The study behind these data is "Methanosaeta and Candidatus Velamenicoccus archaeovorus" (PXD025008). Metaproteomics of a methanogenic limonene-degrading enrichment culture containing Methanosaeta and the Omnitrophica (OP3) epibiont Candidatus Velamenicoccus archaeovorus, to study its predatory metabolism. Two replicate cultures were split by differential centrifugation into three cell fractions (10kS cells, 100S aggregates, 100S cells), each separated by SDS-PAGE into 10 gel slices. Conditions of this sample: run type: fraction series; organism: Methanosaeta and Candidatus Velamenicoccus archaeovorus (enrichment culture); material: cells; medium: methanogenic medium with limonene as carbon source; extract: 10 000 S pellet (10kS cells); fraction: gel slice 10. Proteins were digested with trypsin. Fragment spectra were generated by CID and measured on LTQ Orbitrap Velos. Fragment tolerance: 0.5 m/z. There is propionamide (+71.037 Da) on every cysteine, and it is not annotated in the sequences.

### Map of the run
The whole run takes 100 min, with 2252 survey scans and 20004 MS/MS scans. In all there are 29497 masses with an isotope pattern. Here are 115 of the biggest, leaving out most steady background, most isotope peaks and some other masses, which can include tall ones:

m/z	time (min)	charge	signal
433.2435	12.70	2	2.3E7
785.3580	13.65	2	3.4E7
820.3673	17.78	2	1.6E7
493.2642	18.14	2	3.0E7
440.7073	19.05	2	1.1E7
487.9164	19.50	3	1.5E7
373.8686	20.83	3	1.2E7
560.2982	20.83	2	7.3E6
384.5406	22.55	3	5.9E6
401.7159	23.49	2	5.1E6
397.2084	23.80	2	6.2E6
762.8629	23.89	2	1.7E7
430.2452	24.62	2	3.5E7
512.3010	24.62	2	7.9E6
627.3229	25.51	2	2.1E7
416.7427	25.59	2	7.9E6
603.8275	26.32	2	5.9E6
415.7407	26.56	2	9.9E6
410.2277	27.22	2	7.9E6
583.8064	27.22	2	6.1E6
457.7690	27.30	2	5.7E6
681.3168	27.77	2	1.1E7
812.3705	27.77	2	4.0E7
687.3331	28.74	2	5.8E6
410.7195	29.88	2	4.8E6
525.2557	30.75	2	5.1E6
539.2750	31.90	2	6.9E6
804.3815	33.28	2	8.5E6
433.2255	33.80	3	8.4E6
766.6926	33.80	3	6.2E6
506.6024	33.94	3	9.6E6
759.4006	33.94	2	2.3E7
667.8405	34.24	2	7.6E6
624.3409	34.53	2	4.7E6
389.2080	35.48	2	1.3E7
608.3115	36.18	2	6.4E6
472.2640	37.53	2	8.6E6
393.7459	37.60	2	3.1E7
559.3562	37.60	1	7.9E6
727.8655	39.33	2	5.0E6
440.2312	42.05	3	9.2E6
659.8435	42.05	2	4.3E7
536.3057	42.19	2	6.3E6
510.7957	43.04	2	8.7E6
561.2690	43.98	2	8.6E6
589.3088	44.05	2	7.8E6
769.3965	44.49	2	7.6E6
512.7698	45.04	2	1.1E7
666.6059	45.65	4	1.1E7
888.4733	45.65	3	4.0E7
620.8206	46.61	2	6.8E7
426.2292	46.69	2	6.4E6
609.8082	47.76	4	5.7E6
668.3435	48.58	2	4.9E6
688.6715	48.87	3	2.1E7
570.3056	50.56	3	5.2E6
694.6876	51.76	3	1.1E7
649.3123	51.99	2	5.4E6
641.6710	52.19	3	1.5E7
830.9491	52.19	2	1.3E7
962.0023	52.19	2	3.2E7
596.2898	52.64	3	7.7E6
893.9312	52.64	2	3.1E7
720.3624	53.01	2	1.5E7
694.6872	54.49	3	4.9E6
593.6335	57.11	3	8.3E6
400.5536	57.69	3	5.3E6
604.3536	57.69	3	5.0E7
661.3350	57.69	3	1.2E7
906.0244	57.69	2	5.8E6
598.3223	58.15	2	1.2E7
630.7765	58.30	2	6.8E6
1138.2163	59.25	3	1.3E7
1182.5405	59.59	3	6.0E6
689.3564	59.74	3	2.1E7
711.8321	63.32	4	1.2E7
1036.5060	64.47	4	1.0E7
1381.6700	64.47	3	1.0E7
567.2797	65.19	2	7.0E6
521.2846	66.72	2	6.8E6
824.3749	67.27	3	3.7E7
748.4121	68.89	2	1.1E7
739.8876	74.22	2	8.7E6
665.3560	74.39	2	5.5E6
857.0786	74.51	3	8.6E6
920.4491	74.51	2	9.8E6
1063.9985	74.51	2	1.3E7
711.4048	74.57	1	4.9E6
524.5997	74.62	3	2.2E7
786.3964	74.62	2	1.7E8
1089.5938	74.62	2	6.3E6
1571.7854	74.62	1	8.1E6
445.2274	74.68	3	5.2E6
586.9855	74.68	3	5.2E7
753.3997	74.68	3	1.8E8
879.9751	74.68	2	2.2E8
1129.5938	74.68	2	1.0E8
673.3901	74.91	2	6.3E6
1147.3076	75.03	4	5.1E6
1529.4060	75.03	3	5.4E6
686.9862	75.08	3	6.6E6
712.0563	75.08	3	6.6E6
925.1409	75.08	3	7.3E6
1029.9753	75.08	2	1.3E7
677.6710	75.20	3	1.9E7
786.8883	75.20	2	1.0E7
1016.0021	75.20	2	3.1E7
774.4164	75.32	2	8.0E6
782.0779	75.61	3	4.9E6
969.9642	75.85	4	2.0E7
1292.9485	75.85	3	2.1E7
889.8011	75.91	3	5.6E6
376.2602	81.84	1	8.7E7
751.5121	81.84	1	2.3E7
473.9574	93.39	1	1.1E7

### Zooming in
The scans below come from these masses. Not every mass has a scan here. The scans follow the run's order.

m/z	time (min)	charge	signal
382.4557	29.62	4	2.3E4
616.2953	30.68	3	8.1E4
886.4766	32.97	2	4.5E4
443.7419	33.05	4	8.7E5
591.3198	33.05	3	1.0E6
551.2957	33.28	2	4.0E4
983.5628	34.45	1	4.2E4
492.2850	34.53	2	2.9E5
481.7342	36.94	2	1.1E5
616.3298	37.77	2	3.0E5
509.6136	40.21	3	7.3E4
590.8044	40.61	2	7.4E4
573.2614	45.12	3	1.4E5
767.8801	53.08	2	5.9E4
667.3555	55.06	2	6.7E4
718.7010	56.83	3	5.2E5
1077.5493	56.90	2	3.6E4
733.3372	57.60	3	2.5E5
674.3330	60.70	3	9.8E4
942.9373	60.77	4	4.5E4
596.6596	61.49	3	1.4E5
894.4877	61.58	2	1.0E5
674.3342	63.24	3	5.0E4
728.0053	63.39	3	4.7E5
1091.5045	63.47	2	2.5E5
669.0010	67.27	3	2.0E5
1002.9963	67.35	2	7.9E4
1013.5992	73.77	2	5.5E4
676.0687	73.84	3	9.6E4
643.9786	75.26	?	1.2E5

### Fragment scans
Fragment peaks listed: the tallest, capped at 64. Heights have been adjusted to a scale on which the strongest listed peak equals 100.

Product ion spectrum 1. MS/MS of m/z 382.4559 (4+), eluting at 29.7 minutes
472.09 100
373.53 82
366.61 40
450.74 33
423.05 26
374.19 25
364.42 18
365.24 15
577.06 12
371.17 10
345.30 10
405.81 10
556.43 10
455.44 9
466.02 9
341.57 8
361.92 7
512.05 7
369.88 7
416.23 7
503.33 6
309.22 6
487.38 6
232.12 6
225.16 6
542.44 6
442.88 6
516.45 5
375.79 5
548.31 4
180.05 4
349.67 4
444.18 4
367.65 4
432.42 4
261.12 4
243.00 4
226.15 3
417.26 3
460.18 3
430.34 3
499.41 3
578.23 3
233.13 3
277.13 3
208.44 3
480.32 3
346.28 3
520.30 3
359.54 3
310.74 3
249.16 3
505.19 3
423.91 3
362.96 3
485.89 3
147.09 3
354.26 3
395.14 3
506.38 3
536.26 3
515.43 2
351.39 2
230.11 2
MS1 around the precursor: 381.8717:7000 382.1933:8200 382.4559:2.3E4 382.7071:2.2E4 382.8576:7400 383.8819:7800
Candidates, best first: {"IM[+15.9949]DELVKEHALGR": "99%"}
Labelled peaks: 472.09 (y(12)+++); 423.05 (y(11)+++ or b(7)++); 345.30 (y(3)); 405.81 (y(7)++); 556.43 (b(9)++); 455.44 (y(8)++); 416.23 (y(4)); 232.12 (y(2)); 261.12 (b(2)); 505.19 (b(4))

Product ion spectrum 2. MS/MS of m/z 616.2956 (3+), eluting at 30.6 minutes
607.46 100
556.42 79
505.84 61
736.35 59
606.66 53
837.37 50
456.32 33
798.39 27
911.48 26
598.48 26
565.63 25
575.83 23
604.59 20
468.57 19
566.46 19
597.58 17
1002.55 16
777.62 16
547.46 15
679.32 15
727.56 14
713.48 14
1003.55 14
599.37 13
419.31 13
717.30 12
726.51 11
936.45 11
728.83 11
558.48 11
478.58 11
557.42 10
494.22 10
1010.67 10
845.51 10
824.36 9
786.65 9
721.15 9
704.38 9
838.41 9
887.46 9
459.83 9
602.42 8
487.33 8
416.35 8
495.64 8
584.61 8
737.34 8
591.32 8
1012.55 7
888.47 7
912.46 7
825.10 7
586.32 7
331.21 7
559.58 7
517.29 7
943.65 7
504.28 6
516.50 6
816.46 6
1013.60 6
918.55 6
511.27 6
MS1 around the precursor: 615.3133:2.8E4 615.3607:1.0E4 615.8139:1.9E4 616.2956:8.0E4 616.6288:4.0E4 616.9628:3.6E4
Candidates, best first: {"RNPDSDILVTGNCDTR": "99%"}
Labelled peaks: 556.42 (b(10)++); 505.84 (b(9)++); 736.35 (y(6)); 837.37 (y(7)); 456.32 (b(8)++); 798.39 (b(7)); 911.48 (b(8)); 575.83 (b(11)-H2O++); 547.46 (b(10)-H2O++); 679.32 (y(5)); 419.31 (y(7)++); 936.45 (y(8)); 728.83 (b(13)++); 1010.67 (b(9)); 786.65 (b(14)++); 838.41 (y(7) iso1); 737.34 (y(6) iso1); 912.46 (b(8) iso1)

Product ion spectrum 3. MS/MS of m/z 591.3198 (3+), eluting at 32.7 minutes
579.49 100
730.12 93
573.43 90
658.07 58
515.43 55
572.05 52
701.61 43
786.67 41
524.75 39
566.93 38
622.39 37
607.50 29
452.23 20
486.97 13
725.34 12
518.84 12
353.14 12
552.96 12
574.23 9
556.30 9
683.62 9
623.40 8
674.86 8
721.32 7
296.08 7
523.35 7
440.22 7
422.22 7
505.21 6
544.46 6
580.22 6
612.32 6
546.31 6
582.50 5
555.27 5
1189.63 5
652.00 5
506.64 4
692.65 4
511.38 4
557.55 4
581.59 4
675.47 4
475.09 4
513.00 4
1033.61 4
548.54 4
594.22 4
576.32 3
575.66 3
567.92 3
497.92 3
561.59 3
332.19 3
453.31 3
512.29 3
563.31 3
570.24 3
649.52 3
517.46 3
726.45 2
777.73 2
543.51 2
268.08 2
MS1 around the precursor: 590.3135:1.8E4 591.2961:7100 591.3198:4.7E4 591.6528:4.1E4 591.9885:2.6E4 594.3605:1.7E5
Candidates, best first: {"EALGSTAIGHNVGIPHAK": "99%"}
Labelled peaks: 730.12 (y(15)++); 658.07 (y(13)++); 515.43 (y(10)++); 572.05 (y(11)++); 701.61 (y(14)++); 786.67 (y(16)++); 524.75 (y(16)+++); 566.93 (b(12)-H2O++); 622.39 (y(6)); 607.50 (y(12)++); 452.23 (y(4)); 486.97 (y(9)++); 725.34 (b(8)-H2O); 518.84 (y(16)-H2O+++ or b(16)+++); 353.14 (b(4)-H2O); 623.40 (y(6) iso1); 296.08 (b(3)-H2O); 440.22 (b(5)-H2O); 612.32 (b(7)-H2O); 453.31 (y(4) iso1); 726.45 (b(8)-H2O iso1)

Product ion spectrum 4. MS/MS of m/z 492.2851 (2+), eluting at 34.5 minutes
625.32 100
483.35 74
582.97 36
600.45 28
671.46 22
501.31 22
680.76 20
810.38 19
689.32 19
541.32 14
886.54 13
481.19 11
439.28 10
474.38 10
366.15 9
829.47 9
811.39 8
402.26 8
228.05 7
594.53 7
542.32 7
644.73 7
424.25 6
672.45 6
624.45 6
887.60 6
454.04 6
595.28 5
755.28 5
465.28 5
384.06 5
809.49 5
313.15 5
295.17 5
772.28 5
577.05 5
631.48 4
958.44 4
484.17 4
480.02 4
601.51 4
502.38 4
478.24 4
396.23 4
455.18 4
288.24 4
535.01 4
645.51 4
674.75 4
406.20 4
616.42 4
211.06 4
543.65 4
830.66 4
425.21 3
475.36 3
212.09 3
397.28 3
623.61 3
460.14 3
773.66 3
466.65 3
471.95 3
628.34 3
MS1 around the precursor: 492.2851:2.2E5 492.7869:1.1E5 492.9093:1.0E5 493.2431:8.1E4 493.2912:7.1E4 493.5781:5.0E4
Candidates, best first: {"PGGTAVVNLR": "99%"}
Labelled peaks: 600.45 (y(5)); 671.46 (y(6)); 501.31 (y(4)); 886.54 (y(9)); 366.15 (b(5)-H2O); 829.47 (y(8)); 402.26 (y(3)); 672.45 (y(6) iso1); 887.60 (y(9) iso1); 465.28 (b(6)-H2O); 809.49 (b(9)); 313.15 (b(4)); 295.17 (b(4)-H2O); 601.51 (y(5) iso1); 502.38 (y(4) iso1); 288.24 (y(2)); 830.66 (y(8) iso1)

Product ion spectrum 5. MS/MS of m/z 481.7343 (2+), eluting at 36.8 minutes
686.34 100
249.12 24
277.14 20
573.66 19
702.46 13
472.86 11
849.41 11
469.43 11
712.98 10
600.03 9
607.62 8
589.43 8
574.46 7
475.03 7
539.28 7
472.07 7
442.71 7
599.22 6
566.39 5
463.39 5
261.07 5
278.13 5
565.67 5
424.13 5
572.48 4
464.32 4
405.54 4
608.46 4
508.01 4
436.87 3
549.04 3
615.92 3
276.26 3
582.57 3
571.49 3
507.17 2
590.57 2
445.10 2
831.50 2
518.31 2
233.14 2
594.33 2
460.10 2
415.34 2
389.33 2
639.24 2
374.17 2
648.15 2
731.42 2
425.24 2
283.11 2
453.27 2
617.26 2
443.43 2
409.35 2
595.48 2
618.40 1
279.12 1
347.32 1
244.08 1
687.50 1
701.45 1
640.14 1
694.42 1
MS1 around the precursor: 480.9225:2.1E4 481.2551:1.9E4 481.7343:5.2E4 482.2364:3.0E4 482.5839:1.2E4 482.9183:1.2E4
Candidates, best first: {"IYFDYNK": "95%"}
Labelled peaks: 686.34 (y(5)); 249.12 (a(2)); 277.14 (b(2)); 702.46 (b(5)); 472.86 (precursor-H2O++); 849.41 (y(6)); 687.50 (y(5) iso1)

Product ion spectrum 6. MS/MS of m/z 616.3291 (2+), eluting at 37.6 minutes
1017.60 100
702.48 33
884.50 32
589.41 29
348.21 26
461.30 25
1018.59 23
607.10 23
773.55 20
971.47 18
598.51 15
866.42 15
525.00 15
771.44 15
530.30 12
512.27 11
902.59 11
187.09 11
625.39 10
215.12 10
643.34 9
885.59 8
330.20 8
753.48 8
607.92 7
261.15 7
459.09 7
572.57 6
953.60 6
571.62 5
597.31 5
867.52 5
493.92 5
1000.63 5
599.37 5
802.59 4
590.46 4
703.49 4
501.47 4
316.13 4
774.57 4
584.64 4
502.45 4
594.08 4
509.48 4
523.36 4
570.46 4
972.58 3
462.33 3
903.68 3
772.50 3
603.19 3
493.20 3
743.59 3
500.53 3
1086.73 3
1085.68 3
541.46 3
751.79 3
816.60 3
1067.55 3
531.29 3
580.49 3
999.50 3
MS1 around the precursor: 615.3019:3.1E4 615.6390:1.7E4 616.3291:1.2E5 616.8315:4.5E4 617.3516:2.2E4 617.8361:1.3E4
Candidates, best first: {"TIDEALQISNK": "99%"}
Labelled peaks: 1017.60 (y(9)); 702.48 (y(6)); 884.50 (b(8)); 589.41 (y(5)); 348.21 (y(3)); 461.30 (y(4)); 1018.59 (y(9) iso1); 773.55 (y(7)); 971.47 (b(9)); 866.42 (b(8)-H2O); 771.44 (b(7)); 530.30 (b(5)); 512.27 (b(5)-H2O); 902.59 (y(8)); 187.09 (a(2)); 625.39 (b(6)-H2O); 215.12 (b(2)); 643.34 (b(6)); 885.59 (b(8) iso1); 330.20 (b(3)); 753.48 (b(7)-H2O); 261.15 (y(2)); 953.60 (b(9)-H2O); 1000.63 (y(9)-NH3); 590.46 (y(5) iso1); 703.49 (y(6) iso1); 774.57 (y(7) iso1); 509.48 (y(9)++); 972.58 (b(9) iso1); 462.33 (y(4) iso1); 903.68 (y(8) iso1); 772.50 (b(7) iso1); 1085.68 (b(10)); 1067.55 (b(10)-H2O); 531.29 (b(5) iso1); 999.50 (y(9)-H2O)

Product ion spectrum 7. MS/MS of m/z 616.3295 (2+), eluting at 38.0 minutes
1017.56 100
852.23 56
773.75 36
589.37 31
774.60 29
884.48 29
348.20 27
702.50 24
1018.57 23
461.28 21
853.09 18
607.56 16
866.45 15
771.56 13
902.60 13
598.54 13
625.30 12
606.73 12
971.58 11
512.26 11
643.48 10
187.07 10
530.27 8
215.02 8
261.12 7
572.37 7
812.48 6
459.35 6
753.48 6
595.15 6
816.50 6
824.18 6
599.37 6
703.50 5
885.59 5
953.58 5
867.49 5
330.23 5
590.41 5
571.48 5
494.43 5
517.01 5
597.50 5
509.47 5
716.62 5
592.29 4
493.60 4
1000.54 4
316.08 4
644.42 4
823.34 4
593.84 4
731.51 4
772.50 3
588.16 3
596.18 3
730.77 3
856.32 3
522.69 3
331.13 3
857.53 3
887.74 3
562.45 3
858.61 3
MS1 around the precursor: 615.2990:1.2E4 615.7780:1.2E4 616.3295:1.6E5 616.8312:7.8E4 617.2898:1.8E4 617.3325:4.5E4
The same precursor as scan 6 and at about the same time. Recurring here: scan 6's b(9), y(2), y(3), y(4), y(5), y(6), y(8) and y(9).
Candidates, best first: {"TIDEALQISNK": "99%"}
Labelled peaks: 1017.56 (y(9)); 589.37 (y(5)); 884.48 (b(8)); 348.20 (y(3)); 702.50 (y(6)); 1018.57 (y(9) iso1); 461.28 (y(4)); 607.56 (precursor-H2O++); 866.45 (b(8)-H2O); 771.56 (b(7)); 902.60 (y(8)); 625.30 (b(6)-H2O); 971.58 (b(9)); 512.26 (b(5)-H2O); 643.48 (b(6)); 187.07 (a(2)); 530.27 (b(5)); 261.12 (y(2)); 572.37 (y(5)-NH3); 459.35 (b(4)); 753.48 (b(7)-H2O); 703.50 (y(6) iso1); 953.58 (b(9)-H2O); 590.41 (y(5) iso1); 1000.54 (y(9)-NH3); 644.42 (b(6) iso1); 772.50 (b(7) iso1)

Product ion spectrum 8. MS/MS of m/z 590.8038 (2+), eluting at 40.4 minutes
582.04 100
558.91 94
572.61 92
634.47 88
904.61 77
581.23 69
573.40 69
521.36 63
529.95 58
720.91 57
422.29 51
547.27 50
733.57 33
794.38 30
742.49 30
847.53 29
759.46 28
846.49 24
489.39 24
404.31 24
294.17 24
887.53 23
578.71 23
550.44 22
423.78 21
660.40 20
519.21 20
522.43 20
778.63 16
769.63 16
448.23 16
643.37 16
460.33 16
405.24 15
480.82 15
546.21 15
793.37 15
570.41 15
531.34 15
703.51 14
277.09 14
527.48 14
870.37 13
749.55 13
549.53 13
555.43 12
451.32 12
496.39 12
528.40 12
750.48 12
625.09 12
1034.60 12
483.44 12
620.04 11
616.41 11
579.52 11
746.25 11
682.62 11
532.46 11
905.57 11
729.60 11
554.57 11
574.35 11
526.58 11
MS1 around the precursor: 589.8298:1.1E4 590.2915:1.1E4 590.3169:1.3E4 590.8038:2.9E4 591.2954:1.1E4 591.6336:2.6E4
Candidates, best first: {"M[+15.9949]EGNVLVQFK": "99%"}
Labelled peaks: 582.04 (precursor-H2O++); 634.47 (y(5)); 904.61 (y(8)); 521.36 (y(4)); 422.29 (y(3)); 547.27 (b(5)); 733.57 (y(6)); 847.53 (y(7)); 759.46 (b(7)); 404.31 (y(3)-H2O); 294.17 (y(2)); 887.53 (b(8)); 660.40 (b(6)); 522.43 (y(4) iso1); 448.23 (b(4)); 643.37 (b(6)-NH3); 277.09 (b(2)); 1034.60 (b(9)); 905.57 (y(8) iso1)

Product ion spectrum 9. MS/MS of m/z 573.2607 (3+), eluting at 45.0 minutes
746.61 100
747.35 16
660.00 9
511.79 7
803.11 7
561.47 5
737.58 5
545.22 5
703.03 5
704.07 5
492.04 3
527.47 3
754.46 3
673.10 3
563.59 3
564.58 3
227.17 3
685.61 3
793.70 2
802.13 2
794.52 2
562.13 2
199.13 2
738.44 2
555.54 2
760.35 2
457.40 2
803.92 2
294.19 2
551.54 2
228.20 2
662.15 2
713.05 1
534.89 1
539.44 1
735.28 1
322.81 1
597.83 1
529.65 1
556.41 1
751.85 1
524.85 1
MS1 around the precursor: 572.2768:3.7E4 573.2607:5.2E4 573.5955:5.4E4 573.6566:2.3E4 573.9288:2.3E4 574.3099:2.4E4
Candidates, best first: {"ILSSGSFSDDYHDFK": "65%"}
Labelled peaks: 746.61 (y(13)++); 803.11 (y(14)++); 545.22 (b(6)); 703.03 (y(12)++); 227.17 (b(2)); 199.13 (a(2))

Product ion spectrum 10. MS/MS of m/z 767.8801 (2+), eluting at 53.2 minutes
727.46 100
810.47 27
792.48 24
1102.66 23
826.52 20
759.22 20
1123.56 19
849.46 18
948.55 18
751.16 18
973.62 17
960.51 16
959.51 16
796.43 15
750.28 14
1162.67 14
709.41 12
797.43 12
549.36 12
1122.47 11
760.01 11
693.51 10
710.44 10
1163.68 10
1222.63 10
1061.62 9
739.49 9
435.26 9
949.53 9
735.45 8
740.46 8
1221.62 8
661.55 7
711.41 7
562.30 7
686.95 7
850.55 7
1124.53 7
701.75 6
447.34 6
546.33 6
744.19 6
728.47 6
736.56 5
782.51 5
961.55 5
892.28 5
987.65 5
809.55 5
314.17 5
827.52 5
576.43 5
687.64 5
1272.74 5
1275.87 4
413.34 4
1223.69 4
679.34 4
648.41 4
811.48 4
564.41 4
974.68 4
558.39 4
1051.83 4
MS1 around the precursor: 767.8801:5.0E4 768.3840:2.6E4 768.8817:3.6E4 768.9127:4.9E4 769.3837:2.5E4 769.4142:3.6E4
Candidates, best first: {"TLVVYYSFDGNTR": "99%"}
Labelled peaks: 826.52 (b(7)); 759.22 (precursor-H2O++); 973.62 (b(8)); 959.51 (y(8)); 796.43 (y(7)); 709.41 (y(6)); 1122.47 (y(9)); 739.49 (b(6)); 1221.62 (y(10)); 562.30 (y(5)); 447.34 (y(4)); 314.17 (b(3)); 827.52 (b(7) iso1); 576.43 (b(5)); 413.34 (b(4)); 974.68 (b(8) iso1); 558.39 (b(5)-H2O)

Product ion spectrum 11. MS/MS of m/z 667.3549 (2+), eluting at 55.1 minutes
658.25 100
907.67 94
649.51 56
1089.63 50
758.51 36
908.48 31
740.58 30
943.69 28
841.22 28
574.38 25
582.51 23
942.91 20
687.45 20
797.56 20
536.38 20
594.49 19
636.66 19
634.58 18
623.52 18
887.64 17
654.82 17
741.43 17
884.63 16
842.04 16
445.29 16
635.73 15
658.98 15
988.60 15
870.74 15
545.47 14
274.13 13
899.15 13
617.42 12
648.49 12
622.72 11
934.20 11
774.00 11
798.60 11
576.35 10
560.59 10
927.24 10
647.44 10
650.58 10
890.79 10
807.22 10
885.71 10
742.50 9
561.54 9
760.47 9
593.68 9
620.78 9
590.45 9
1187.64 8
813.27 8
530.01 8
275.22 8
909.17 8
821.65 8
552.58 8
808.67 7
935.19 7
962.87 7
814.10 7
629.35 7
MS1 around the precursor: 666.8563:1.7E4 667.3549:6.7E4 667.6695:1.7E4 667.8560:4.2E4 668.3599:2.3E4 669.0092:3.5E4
Candidates, best first: {"LMTTEAIENALK": "99%"}
Labelled peaks: 658.25 (precursor-H2O++); 1089.63 (y(10)); 758.51 (y(7)); 574.38 (y(5)); 687.45 (y(6)); 887.64 (y(8)); 445.29 (y(4)); 988.60 (y(9)); 545.47 (y(10)++); 576.35 (b(5)); 647.44 (b(6)); 760.47 (b(7)); 1187.64 (b(11)); 629.35 (b(6)-H2O)

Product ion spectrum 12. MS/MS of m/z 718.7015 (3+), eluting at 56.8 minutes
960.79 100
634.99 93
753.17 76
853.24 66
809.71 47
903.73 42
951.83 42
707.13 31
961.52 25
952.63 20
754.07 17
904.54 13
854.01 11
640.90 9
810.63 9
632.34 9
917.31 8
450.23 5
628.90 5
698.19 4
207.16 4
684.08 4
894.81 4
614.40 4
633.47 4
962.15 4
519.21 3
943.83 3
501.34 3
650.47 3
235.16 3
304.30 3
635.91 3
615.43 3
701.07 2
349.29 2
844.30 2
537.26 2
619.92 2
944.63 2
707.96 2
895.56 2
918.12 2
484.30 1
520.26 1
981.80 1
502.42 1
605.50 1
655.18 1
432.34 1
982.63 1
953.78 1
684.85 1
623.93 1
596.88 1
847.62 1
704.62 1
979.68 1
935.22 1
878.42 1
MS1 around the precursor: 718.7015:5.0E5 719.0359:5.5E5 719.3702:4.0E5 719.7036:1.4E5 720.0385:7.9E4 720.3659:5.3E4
Candidates, best first: {"SFNTSLPVVMVTGYPKEER": "99%"}
Labelled peaks: 960.79 (y(17)++); 753.17 (y(13)++); 853.24 (y(15)++); 809.71 (y(14)++); 903.73 (y(16)++); 961.52 (y(8)-H2O); 640.90 (y(17)+++); 632.34 (b(6)-H2O); 450.23 (b(4)); 207.16 (a(2)); 633.47 (b(6)-H2O iso1); 519.21 (b(5)-H2O); 650.47 (b(6)); 235.16 (b(2)); 304.30 (y(2)); 349.29 (b(3)); 520.26 (b(5)-H2O iso1)

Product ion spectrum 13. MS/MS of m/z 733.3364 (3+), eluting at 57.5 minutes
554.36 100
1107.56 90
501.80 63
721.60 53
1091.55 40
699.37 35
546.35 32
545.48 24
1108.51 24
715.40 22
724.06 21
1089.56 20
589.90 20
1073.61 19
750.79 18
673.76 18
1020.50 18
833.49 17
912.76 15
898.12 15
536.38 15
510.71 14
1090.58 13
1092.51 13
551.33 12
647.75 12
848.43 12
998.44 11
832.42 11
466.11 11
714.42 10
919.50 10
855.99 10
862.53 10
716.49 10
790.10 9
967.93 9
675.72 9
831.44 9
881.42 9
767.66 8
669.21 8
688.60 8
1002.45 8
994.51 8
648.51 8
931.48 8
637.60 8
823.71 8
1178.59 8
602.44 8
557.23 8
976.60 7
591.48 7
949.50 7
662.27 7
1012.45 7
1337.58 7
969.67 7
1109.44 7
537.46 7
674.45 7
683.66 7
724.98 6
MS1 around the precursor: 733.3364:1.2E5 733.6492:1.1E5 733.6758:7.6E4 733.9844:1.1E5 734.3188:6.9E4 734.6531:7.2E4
Candidates, best first: {"VM[+15.9949]GWTAWTAAPEDSQFQTR": "98%"}
Labelled peaks: 554.36 (y(9)++); 1107.56 (y(9)); 501.80 (b(9)-H2O++); 1091.55 (b(10)); 546.35 (b(10)++); 1108.51 (y(9) iso1); 589.90 (y(10)++); 1020.50 (b(9)); 898.12 (b(16)++); 510.71 (b(9)++); 1092.51 (b(10) iso1); 551.33 (y(4)); 848.43 (b(7)); 675.72 (y(12)++); 881.42 (y(7)); 1002.45 (b(9)-H2O); 931.48 (b(8)-H2O); 1178.59 (y(10)); 976.60 (y(17)++); 591.48 (b(5)); 949.50 (b(8)); 1012.45 (b(18)++)

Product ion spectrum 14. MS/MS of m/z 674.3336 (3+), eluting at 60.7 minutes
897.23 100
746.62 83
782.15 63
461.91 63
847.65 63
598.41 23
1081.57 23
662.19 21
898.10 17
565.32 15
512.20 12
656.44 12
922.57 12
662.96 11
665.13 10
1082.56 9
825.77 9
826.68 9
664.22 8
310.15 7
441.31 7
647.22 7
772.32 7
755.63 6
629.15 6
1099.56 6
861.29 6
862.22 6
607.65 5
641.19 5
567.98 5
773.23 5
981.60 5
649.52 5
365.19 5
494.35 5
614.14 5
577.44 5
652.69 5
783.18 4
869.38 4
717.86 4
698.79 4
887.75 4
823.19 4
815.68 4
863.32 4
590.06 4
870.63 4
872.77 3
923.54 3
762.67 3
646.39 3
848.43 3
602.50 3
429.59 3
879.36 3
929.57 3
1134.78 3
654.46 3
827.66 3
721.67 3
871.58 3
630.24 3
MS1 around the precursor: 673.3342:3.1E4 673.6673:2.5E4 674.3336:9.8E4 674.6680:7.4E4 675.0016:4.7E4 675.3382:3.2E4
Candidates, best first: {"EVVMAGHYPDPM[+15.9949]ALSFLK": "99%"}
Labelled peaks: 897.23 (y(16)++); 746.62 (y(13)++); 782.15 (y(14)++); 461.91 (y(8)++); 847.65 (y(15)++); 598.41 (y(16)+++); 1081.57 (b(10)-H2O); 565.32 (y(15)+++); 512.20 (b(5)-H2O); 922.57 (y(8)); 1082.56 (b(10)-H2O iso1); 310.15 (b(3)-H2O); 441.31 (b(4)-H2O); 1099.56 (b(10)); 567.98 (y(10)++); 649.52 (y(11)++); 494.35 (y(4)); 869.38 (b(8)-H2O); 717.86 (y(12)++); 923.54 (y(8) iso1)

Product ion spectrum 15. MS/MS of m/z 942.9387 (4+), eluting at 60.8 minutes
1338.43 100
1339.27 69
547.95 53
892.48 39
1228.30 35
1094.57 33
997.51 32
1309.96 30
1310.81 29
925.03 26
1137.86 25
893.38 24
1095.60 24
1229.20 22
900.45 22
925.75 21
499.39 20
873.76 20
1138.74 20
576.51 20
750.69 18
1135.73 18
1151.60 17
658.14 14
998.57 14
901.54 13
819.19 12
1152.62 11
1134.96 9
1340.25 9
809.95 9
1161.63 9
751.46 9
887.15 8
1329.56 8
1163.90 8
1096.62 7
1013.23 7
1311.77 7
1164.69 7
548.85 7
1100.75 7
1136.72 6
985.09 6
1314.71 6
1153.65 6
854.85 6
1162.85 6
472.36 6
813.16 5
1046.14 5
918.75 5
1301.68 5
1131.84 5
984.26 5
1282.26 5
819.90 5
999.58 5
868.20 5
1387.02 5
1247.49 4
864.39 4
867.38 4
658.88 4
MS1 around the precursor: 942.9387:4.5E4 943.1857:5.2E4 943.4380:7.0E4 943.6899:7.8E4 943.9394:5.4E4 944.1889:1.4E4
Candidates, best first: {"FMELLEEIHGSGRPGEGQGPM[+15.9949]GEYGPPPSEDLPSR": "75%", "FM[+15.9949]ELLEEIHGSGRPGEGQGPMGEYGPPPSEDLPSR": "15%"}
Localization is not certain.
Labelled peaks, taking the likeliest candidate: 1338.43 (b(25)++); 547.95 (y(10)++); 892.48 (b(7)); 1228.30 (b(23)++); 1094.57 (y(10)); 997.51 (y(9)); 1309.96 (b(24)++); 925.03 (b(26)+++); 1137.86 (b(32)+++); 893.38 (b(7) iso1); 1095.60 (y(10) iso1); 900.45 (y(8)); 499.39 (y(9)++); 873.76 (b(24)+++); 576.51 (y(11)++); 1135.73 (y(22)++); 1151.60 (y(11)); 998.57 (y(9) iso1); 819.19 (b(23)+++); 1152.62 (y(11) iso1); 1134.96 (b(21)++); 1329.56 (b(25)-NH3++ or b(25)-H2O++); 1013.23 (b(19)++); 1314.71 (y(12)); 472.36 (y(4))

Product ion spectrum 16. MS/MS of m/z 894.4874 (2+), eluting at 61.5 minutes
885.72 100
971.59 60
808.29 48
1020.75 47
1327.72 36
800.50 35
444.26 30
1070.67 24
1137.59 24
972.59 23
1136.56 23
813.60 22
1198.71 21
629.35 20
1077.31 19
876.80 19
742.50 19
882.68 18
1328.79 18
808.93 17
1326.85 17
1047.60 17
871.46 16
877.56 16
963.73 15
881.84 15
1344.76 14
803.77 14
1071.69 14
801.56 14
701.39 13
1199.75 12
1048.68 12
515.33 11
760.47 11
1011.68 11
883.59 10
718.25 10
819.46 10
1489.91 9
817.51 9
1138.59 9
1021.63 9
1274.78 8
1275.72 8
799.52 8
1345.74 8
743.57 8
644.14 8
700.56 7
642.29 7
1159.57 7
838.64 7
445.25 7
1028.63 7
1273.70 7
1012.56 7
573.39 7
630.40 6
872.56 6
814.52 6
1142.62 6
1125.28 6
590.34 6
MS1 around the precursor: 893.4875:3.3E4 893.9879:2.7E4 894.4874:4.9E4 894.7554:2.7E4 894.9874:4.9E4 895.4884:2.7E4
Candidates, best first: {"QGLYQQVASALNAPISK": "99%"}
Labelled peaks: 885.72 (precursor-H2O++); 971.59 (y(10)); 1327.72 (b(13)-NH3); 800.50 (b(7)-NH3); 444.26 (b(4)-H2O or y(4)); 1070.67 (y(11)); 972.59 (y(10) iso1); 813.60 (y(8)); 1198.71 (y(12)); 629.35 (y(6)); 742.50 (y(7)); 1328.79 (b(13)-NH3 iso1); 1326.85 (y(13)); 871.46 (b(8)-NH3); 1344.76 (b(13)); 1071.69 (y(11) iso1); 801.56 (b(7)-NH3 iso1); 701.39 (b(6)-NH3); 1199.75 (y(12) iso1); 515.33 (y(5)); 718.25 (b(6)); 1489.91 (y(14)); 817.51 (b(7)); 799.52 (b(7)-H2O); 1345.74 (b(13) iso1); 743.57 (y(7) iso1); 700.56 (b(6)-H2O); 1159.57 (b(11)); 1028.63 (b(10)-H2O); 1273.70 (b(12)); 573.39 (b(5)-NH3); 630.40 (y(6) iso1); 872.56 (b(8)-NH3 iso1); 814.52 (y(8) iso1); 1142.62 (b(11)-NH3); 590.34 (b(5))

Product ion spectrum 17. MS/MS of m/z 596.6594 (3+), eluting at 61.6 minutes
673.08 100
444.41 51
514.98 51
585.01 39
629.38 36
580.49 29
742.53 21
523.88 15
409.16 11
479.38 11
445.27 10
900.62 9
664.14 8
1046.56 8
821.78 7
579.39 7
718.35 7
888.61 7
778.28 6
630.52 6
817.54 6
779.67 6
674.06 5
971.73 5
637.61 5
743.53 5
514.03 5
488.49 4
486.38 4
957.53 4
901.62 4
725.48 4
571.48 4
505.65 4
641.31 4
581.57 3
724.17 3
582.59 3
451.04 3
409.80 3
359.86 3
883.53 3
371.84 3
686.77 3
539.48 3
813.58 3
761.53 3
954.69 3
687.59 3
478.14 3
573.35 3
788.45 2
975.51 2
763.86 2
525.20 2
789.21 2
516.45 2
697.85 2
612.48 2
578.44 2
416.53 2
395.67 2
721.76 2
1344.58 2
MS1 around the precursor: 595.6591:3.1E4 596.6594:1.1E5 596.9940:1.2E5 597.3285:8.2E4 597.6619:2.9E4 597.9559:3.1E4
Same neutral mass as scan 16, in a different charge state and at about the same time. The peaks in common include that scan's b(6), b(7), y(6), y(7), y(8) and y(10).
Candidates, best first: {"QGLYQQVASALNAPISK": "99%"}
Labelled peaks: 673.08 (b(13)++); 444.41 (y(4)); 514.98 (b(10)-H2O++); 629.38 (y(6)); 580.49 (b(11)++); 742.53 (y(7)); 523.88 (b(10)++); 409.16 (b(7)++); 479.38 (b(9)-H2O++); 445.27 (y(4) iso1); 900.62 (y(9)); 664.14 (y(13)++ or b(13)-H2O++); 1046.56 (b(10)); 718.35 (b(6)); 888.61 (b(8)); 630.52 (y(6) iso1); 817.54 (b(7)); 971.73 (y(10)); 637.61 (b(12)++); 743.53 (y(7) iso1); 488.49 (b(9)++); 486.38 (y(10)++); 901.62 (y(9) iso1); 725.48 (y(7)-NH3); 451.04 (y(9)++); 813.58 (y(8)); 573.35 (b(5)-NH3); 975.51 (b(9))

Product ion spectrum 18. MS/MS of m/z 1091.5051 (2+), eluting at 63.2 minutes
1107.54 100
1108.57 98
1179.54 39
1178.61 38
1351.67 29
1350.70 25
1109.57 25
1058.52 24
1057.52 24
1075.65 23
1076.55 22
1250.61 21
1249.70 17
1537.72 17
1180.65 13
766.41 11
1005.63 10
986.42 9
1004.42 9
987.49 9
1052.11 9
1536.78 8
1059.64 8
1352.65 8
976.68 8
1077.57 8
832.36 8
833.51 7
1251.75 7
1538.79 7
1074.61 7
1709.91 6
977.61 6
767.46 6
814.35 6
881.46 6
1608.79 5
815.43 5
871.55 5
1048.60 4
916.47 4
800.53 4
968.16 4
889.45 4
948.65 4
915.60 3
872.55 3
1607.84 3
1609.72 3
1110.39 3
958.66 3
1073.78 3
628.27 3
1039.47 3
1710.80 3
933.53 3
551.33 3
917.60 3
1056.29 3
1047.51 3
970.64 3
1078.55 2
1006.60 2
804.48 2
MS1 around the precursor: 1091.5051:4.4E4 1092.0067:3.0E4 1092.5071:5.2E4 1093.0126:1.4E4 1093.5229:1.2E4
Against scan 13, the neutral mass is about 15.99 Da lighter. Shared peaks include scan 13's y(4), y(7), y(9) and y(10). Shifted by that mass: that scan's b(7) to 832.36, b(8) to 933.53, b(9) to 1004.42, b(10) to 1075.65.
Candidates, best first: {"VMGWTAWTAAPEDSQFQTR": "99%"}
Labelled peaks: 1107.54 (y(9)); 1178.61 (y(10)); 1350.70 (y(12)); 1058.52 (b(10)-NH3); 1057.52 (b(10)-H2O); 1075.65 (b(10)); 1249.70 (y(11)); 766.41 (y(6)); 986.42 (b(9)-H2O); 1004.42 (b(9)); 1536.78 (y(13)); 1059.64 (b(10)-NH3 iso1); 832.36 (b(7)); 767.46 (y(6) iso1); 814.35 (b(7)-H2O); 881.46 (y(7)); 916.47 (b(8)-NH3); 915.60 (b(8)-H2O); 1607.84 (y(14)); 628.27 (b(6)-H2O); 933.53 (b(8)); 551.33 (y(4)); 917.60 (b(8)-NH3 iso1)

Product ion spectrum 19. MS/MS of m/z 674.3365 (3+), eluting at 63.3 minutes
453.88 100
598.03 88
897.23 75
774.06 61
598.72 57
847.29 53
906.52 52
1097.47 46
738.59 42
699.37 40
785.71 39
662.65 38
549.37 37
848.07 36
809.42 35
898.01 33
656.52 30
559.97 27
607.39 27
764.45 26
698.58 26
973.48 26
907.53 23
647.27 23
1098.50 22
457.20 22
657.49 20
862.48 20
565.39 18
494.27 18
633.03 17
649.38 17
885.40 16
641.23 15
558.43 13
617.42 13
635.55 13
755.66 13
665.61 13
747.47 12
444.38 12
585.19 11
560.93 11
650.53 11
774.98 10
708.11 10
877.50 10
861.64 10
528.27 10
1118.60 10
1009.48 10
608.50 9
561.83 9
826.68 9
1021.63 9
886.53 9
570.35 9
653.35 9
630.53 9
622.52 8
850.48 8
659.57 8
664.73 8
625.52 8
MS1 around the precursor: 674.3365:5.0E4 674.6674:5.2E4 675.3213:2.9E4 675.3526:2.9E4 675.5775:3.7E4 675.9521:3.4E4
The same precursor as scan 14, but 3 min later. A modification may sit on another residue here, which would move the fragments between the two sites. The peaks in common include that scan's y(4), y(15)++ and y(16)++.
Candidates, best first: {"EVVM[+15.9949]AGHYPDPMALSFLK": "99%"}
Labelled peaks: 453.88 (y(8)++); 897.23 (y(16)++); 774.06 (y(14)++); 847.29 (y(15)++); 906.52 (y(8)); 738.59 (y(13)++); 549.37 (b(10)-H2O++); 809.42 (y(7)); 559.97 (y(10)++); 607.39 (y(5)); 764.45 (b(14)++); 907.53 (y(8) iso1); 457.20 (b(4)-H2O); 494.27 (y(4)); 885.40 (b(8)-H2O); 558.43 (b(10)++); 585.19 (b(6)-H2O); 708.11 (b(13)++); 528.27 (b(5)-H2O); 1118.60 (y(10)); 608.50 (y(5) iso1); 1021.63 (y(9)); 886.53 (b(8)-H2O iso1)

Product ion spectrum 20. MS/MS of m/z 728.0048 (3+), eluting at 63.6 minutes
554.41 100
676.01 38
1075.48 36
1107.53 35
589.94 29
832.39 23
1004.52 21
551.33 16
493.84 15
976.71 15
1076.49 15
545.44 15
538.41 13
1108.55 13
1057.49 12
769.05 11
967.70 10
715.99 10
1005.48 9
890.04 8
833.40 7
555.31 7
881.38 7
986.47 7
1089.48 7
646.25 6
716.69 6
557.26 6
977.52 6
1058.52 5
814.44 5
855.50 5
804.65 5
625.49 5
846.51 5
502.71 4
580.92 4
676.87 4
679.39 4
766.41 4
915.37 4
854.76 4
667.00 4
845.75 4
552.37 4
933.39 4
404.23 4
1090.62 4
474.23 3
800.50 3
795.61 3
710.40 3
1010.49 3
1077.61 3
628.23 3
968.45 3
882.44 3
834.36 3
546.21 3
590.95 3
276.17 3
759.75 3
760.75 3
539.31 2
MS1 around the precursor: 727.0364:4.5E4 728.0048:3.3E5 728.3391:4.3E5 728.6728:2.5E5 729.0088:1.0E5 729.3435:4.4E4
The same neutral mass as scan 18, in a different charge state and at about the same time. Shared peaks include scan 18's b(7), b(8), b(9), b(10), y(4), y(6), y(7) and y(9).
Candidates, best first: {"VMGWTAWTAAPEDSQFQTR": "99%"}
Labelled peaks: 554.41 (y(9)++); 676.01 (y(12)++); 1075.48 (b(10)); 1107.53 (y(9)); 589.94 (y(10)++); 832.39 (b(7)); 1004.52 (b(9)); 551.33 (y(4)); 493.84 (b(9)-H2O++); 976.71 (y(17)++); 1076.49 (b(10) iso1); 545.44 (y(9)-H2O++); 538.41 (b(10)++); 1108.55 (y(9) iso1); 1057.49 (b(10)-H2O); 769.05 (y(13)++); 967.70 (y(17)-H2O++); 1005.48 (b(9) iso1); 890.04 (b(16)++); 833.40 (b(7) iso1); 881.38 (y(7)); 986.47 (b(9)-H2O); 1089.48 (y(9)-H2O); 646.25 (b(6)); 557.26 (b(5)-H2O); 1058.52 (b(10)-H2O iso1); 814.44 (b(7)-H2O); 625.49 (y(11)++); 502.71 (b(9)++); 679.39 (y(5)); 766.41 (y(6)); 552.37 (y(4) iso1); 933.39 (b(8)); 404.23 (y(3)); 1090.62 (y(9)-H2O iso1); 474.23 (b(4)); 1010.49 (y(8)); 882.44 (y(7) iso1); 276.17 (y(2))

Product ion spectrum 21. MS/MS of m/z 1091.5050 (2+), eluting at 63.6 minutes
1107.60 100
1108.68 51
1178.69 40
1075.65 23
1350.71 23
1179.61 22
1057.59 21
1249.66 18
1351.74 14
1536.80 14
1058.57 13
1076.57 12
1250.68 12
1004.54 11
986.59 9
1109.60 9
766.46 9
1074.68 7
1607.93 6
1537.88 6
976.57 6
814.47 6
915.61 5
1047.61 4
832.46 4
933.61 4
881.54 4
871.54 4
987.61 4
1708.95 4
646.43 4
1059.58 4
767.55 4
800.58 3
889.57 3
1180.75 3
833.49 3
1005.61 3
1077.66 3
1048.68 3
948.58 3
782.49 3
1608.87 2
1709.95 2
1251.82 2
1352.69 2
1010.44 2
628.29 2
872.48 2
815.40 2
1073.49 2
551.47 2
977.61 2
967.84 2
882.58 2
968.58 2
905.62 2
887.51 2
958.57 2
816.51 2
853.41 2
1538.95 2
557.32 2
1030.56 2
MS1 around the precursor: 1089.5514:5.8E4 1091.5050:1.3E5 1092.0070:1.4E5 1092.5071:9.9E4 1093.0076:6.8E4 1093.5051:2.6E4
The same precursor as scan 18 and at about the same time. Recurring here: that scan's y(6), y(7), y(9), y(10), y(11), y(12), y(13) and y(14).
Candidates, best first: {"VMGWTAWTAAPEDSQFQTR": "99%"}
Labelled peaks: 1107.60 (y(9)); 1108.68 (y(9) iso1); 1178.69 (y(10)); 1075.65 (b(10)); 1350.71 (y(12)); 1179.61 (y(10) iso1); 1057.59 (b(10)-H2O); 1249.66 (y(11)); 1351.74 (y(12) iso1); 1536.80 (y(13)); 1058.57 (b(10)-H2O iso1); 1076.57 (b(10) iso1); 1250.68 (y(11) iso1); 1004.54 (b(9)); 986.59 (b(9)-H2O); 766.46 (y(6)); 1607.93 (y(14)); 1537.88 (y(13) iso1); 814.47 (b(7)-H2O); 915.61 (b(8)-H2O); 1047.61 (a(10)); 832.46 (b(7)); 933.61 (b(8)); 881.54 (y(7)); 987.61 (b(9)-H2O iso1); 1708.95 (y(15)); 646.43 (b(6)); 767.55 (y(6) iso1); 1005.61 (b(9) iso1); 1608.87 (y(14) iso1); 1709.95 (y(15) iso1); 1010.44 (y(8)); 628.29 (b(6)-H2O); 551.47 (y(4)); 882.58 (y(7) iso1); 557.32 (b(5)-H2O)

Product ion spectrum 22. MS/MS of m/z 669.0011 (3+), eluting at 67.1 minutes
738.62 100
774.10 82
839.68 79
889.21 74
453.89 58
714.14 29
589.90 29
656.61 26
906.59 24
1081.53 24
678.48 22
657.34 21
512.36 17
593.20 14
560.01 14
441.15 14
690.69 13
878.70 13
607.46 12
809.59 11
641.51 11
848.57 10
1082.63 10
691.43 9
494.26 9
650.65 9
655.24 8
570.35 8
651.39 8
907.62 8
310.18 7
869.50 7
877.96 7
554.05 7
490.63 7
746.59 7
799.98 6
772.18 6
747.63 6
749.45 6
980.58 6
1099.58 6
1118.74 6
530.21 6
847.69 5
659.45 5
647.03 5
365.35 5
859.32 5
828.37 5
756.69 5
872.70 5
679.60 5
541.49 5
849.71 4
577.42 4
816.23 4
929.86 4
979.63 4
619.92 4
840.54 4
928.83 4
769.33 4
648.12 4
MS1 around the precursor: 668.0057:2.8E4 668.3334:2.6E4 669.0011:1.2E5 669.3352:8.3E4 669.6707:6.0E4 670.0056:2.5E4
Against scan 14, this peptide measures about 16.00 Da lighter. The peaks in common include that scan's b(10) and y(4). Shifted by that mass, divided by the ion's charge: scan 14's y(8) to 906.59, y(8)++ to 453.89, y(10)++ to 560.01, y(11)++ to 641.51, y(13)++ to 738.62.
Candidates, best first: {"EVVMAGHYPDPMALSFLK": "99%"}
Labelled peaks: 738.62 (y(13)++); 774.10 (y(14)++); 839.68 (y(15)++); 889.21 (y(16)++); 453.89 (y(8)++); 589.90 (b(11)-H2O++); 906.59 (y(8)); 1081.53 (b(10)-H2O); 678.48 (y(6)); 512.36 (b(5)-H2O); 593.20 (y(16)+++); 560.01 (y(10)++); 607.46 (y(5)); 809.59 (y(7)); 641.51 (y(11)++); 1082.63 (b(10)-H2O iso1); 494.26 (y(4)); 570.35 (b(6)-NH3); 907.62 (y(8) iso1); 869.50 (b(8)-H2O); 799.98 (b(15)++); 1099.58 (b(10)); 1118.74 (y(10)); 679.60 (y(6) iso1)

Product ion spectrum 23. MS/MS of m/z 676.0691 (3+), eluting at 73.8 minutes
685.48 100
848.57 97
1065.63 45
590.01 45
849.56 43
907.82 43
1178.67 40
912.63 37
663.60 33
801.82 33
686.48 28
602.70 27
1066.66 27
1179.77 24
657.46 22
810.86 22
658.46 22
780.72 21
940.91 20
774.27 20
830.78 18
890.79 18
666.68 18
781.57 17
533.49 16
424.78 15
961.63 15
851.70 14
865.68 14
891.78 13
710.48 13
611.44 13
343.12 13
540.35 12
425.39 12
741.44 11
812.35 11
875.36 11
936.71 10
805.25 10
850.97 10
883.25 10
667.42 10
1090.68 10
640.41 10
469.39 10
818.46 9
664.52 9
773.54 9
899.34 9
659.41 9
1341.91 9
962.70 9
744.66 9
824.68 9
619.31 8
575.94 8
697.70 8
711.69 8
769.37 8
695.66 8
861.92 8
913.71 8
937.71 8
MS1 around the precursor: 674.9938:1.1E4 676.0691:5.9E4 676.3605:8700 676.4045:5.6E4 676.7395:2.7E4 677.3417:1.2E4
Candidates, best first: {"VILVGGGVGIAEIYPVASALK": "99%"}
Labelled peaks: 685.48 (y(7)); 848.57 (y(8) or b(18)++); 1065.63 (b(12)); 590.01 (b(13)++); 907.82 (y(19)++); 1178.67 (b(13)); 801.82 (y(17)++); 686.48 (y(7) iso1); 1066.66 (b(12) iso1); 1179.77 (b(13) iso1); 940.91 (b(20)++); 666.68 (y(13)++); 533.49 (b(12)++); 961.63 (y(9)); 865.68 (b(10)); 425.39 (b(4)); 936.71 (b(11)); 805.25 (b(17)++); 850.97 (y(18)++); 667.42 (y(7)-H2O or a(8)); 1090.68 (y(10)); 1341.91 (b(14)); 962.70 (y(9) iso1); 744.66 (y(15)++); 769.37 (b(16)++); 695.66 (b(8)); 937.71 (b(11) iso1)

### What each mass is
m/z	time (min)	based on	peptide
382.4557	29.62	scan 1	IM[+15.9949]DELVKEHALGR
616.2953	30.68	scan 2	RNPDSDILVTGNCDTR
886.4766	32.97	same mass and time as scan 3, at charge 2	EALGSTAIGHNVGIPHAK
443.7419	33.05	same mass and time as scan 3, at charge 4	EALGSTAIGHNVGIPHAK
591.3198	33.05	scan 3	EALGSTAIGHNVGIPHAK
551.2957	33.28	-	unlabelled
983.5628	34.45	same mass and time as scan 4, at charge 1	PGGTAVVNLR
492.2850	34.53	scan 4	PGGTAVVNLR
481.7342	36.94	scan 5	IYFDYNK
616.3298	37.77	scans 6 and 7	TIDEALQISNK
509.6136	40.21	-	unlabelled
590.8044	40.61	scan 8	M[+15.9949]EGNVLVQFK
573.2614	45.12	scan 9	ILSSGSFSDDYHDFK (uncertain)
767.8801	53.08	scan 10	TLVVYYSFDGNTR
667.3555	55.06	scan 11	LMTTEAIENALK
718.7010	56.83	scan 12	SFNTSLPVVMVTGYPKEER
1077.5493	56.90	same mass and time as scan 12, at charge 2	SFNTSLPVVMVTGYPKEER
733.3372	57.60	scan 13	VM[+15.9949]GWTAWTAAPEDSQFQTR
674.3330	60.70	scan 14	EVVMAGHYPDPM[+15.9949]ALSFLK
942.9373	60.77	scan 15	FMELLEEIHGSGRPGEGQGPM[+15.9949]GEYGPPPSEDLPSR (site uncertain)
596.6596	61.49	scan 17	QGLYQQVASALNAPISK
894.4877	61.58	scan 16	QGLYQQVASALNAPISK
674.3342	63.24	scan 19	EVVM[+15.9949]AGHYPDPMALSFLK
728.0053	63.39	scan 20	VMGWTAWTAAPEDSQFQTR
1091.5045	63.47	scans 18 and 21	VMGWTAWTAAPEDSQFQTR
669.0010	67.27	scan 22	EVVMAGHYPDPMALSFLK
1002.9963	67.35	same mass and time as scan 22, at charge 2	EVVMAGHYPDPMALSFLK
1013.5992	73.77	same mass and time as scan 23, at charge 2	VILVGGGVGIAEIYPVASALK
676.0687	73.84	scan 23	VILVGGGVGIAEIYPVASALK
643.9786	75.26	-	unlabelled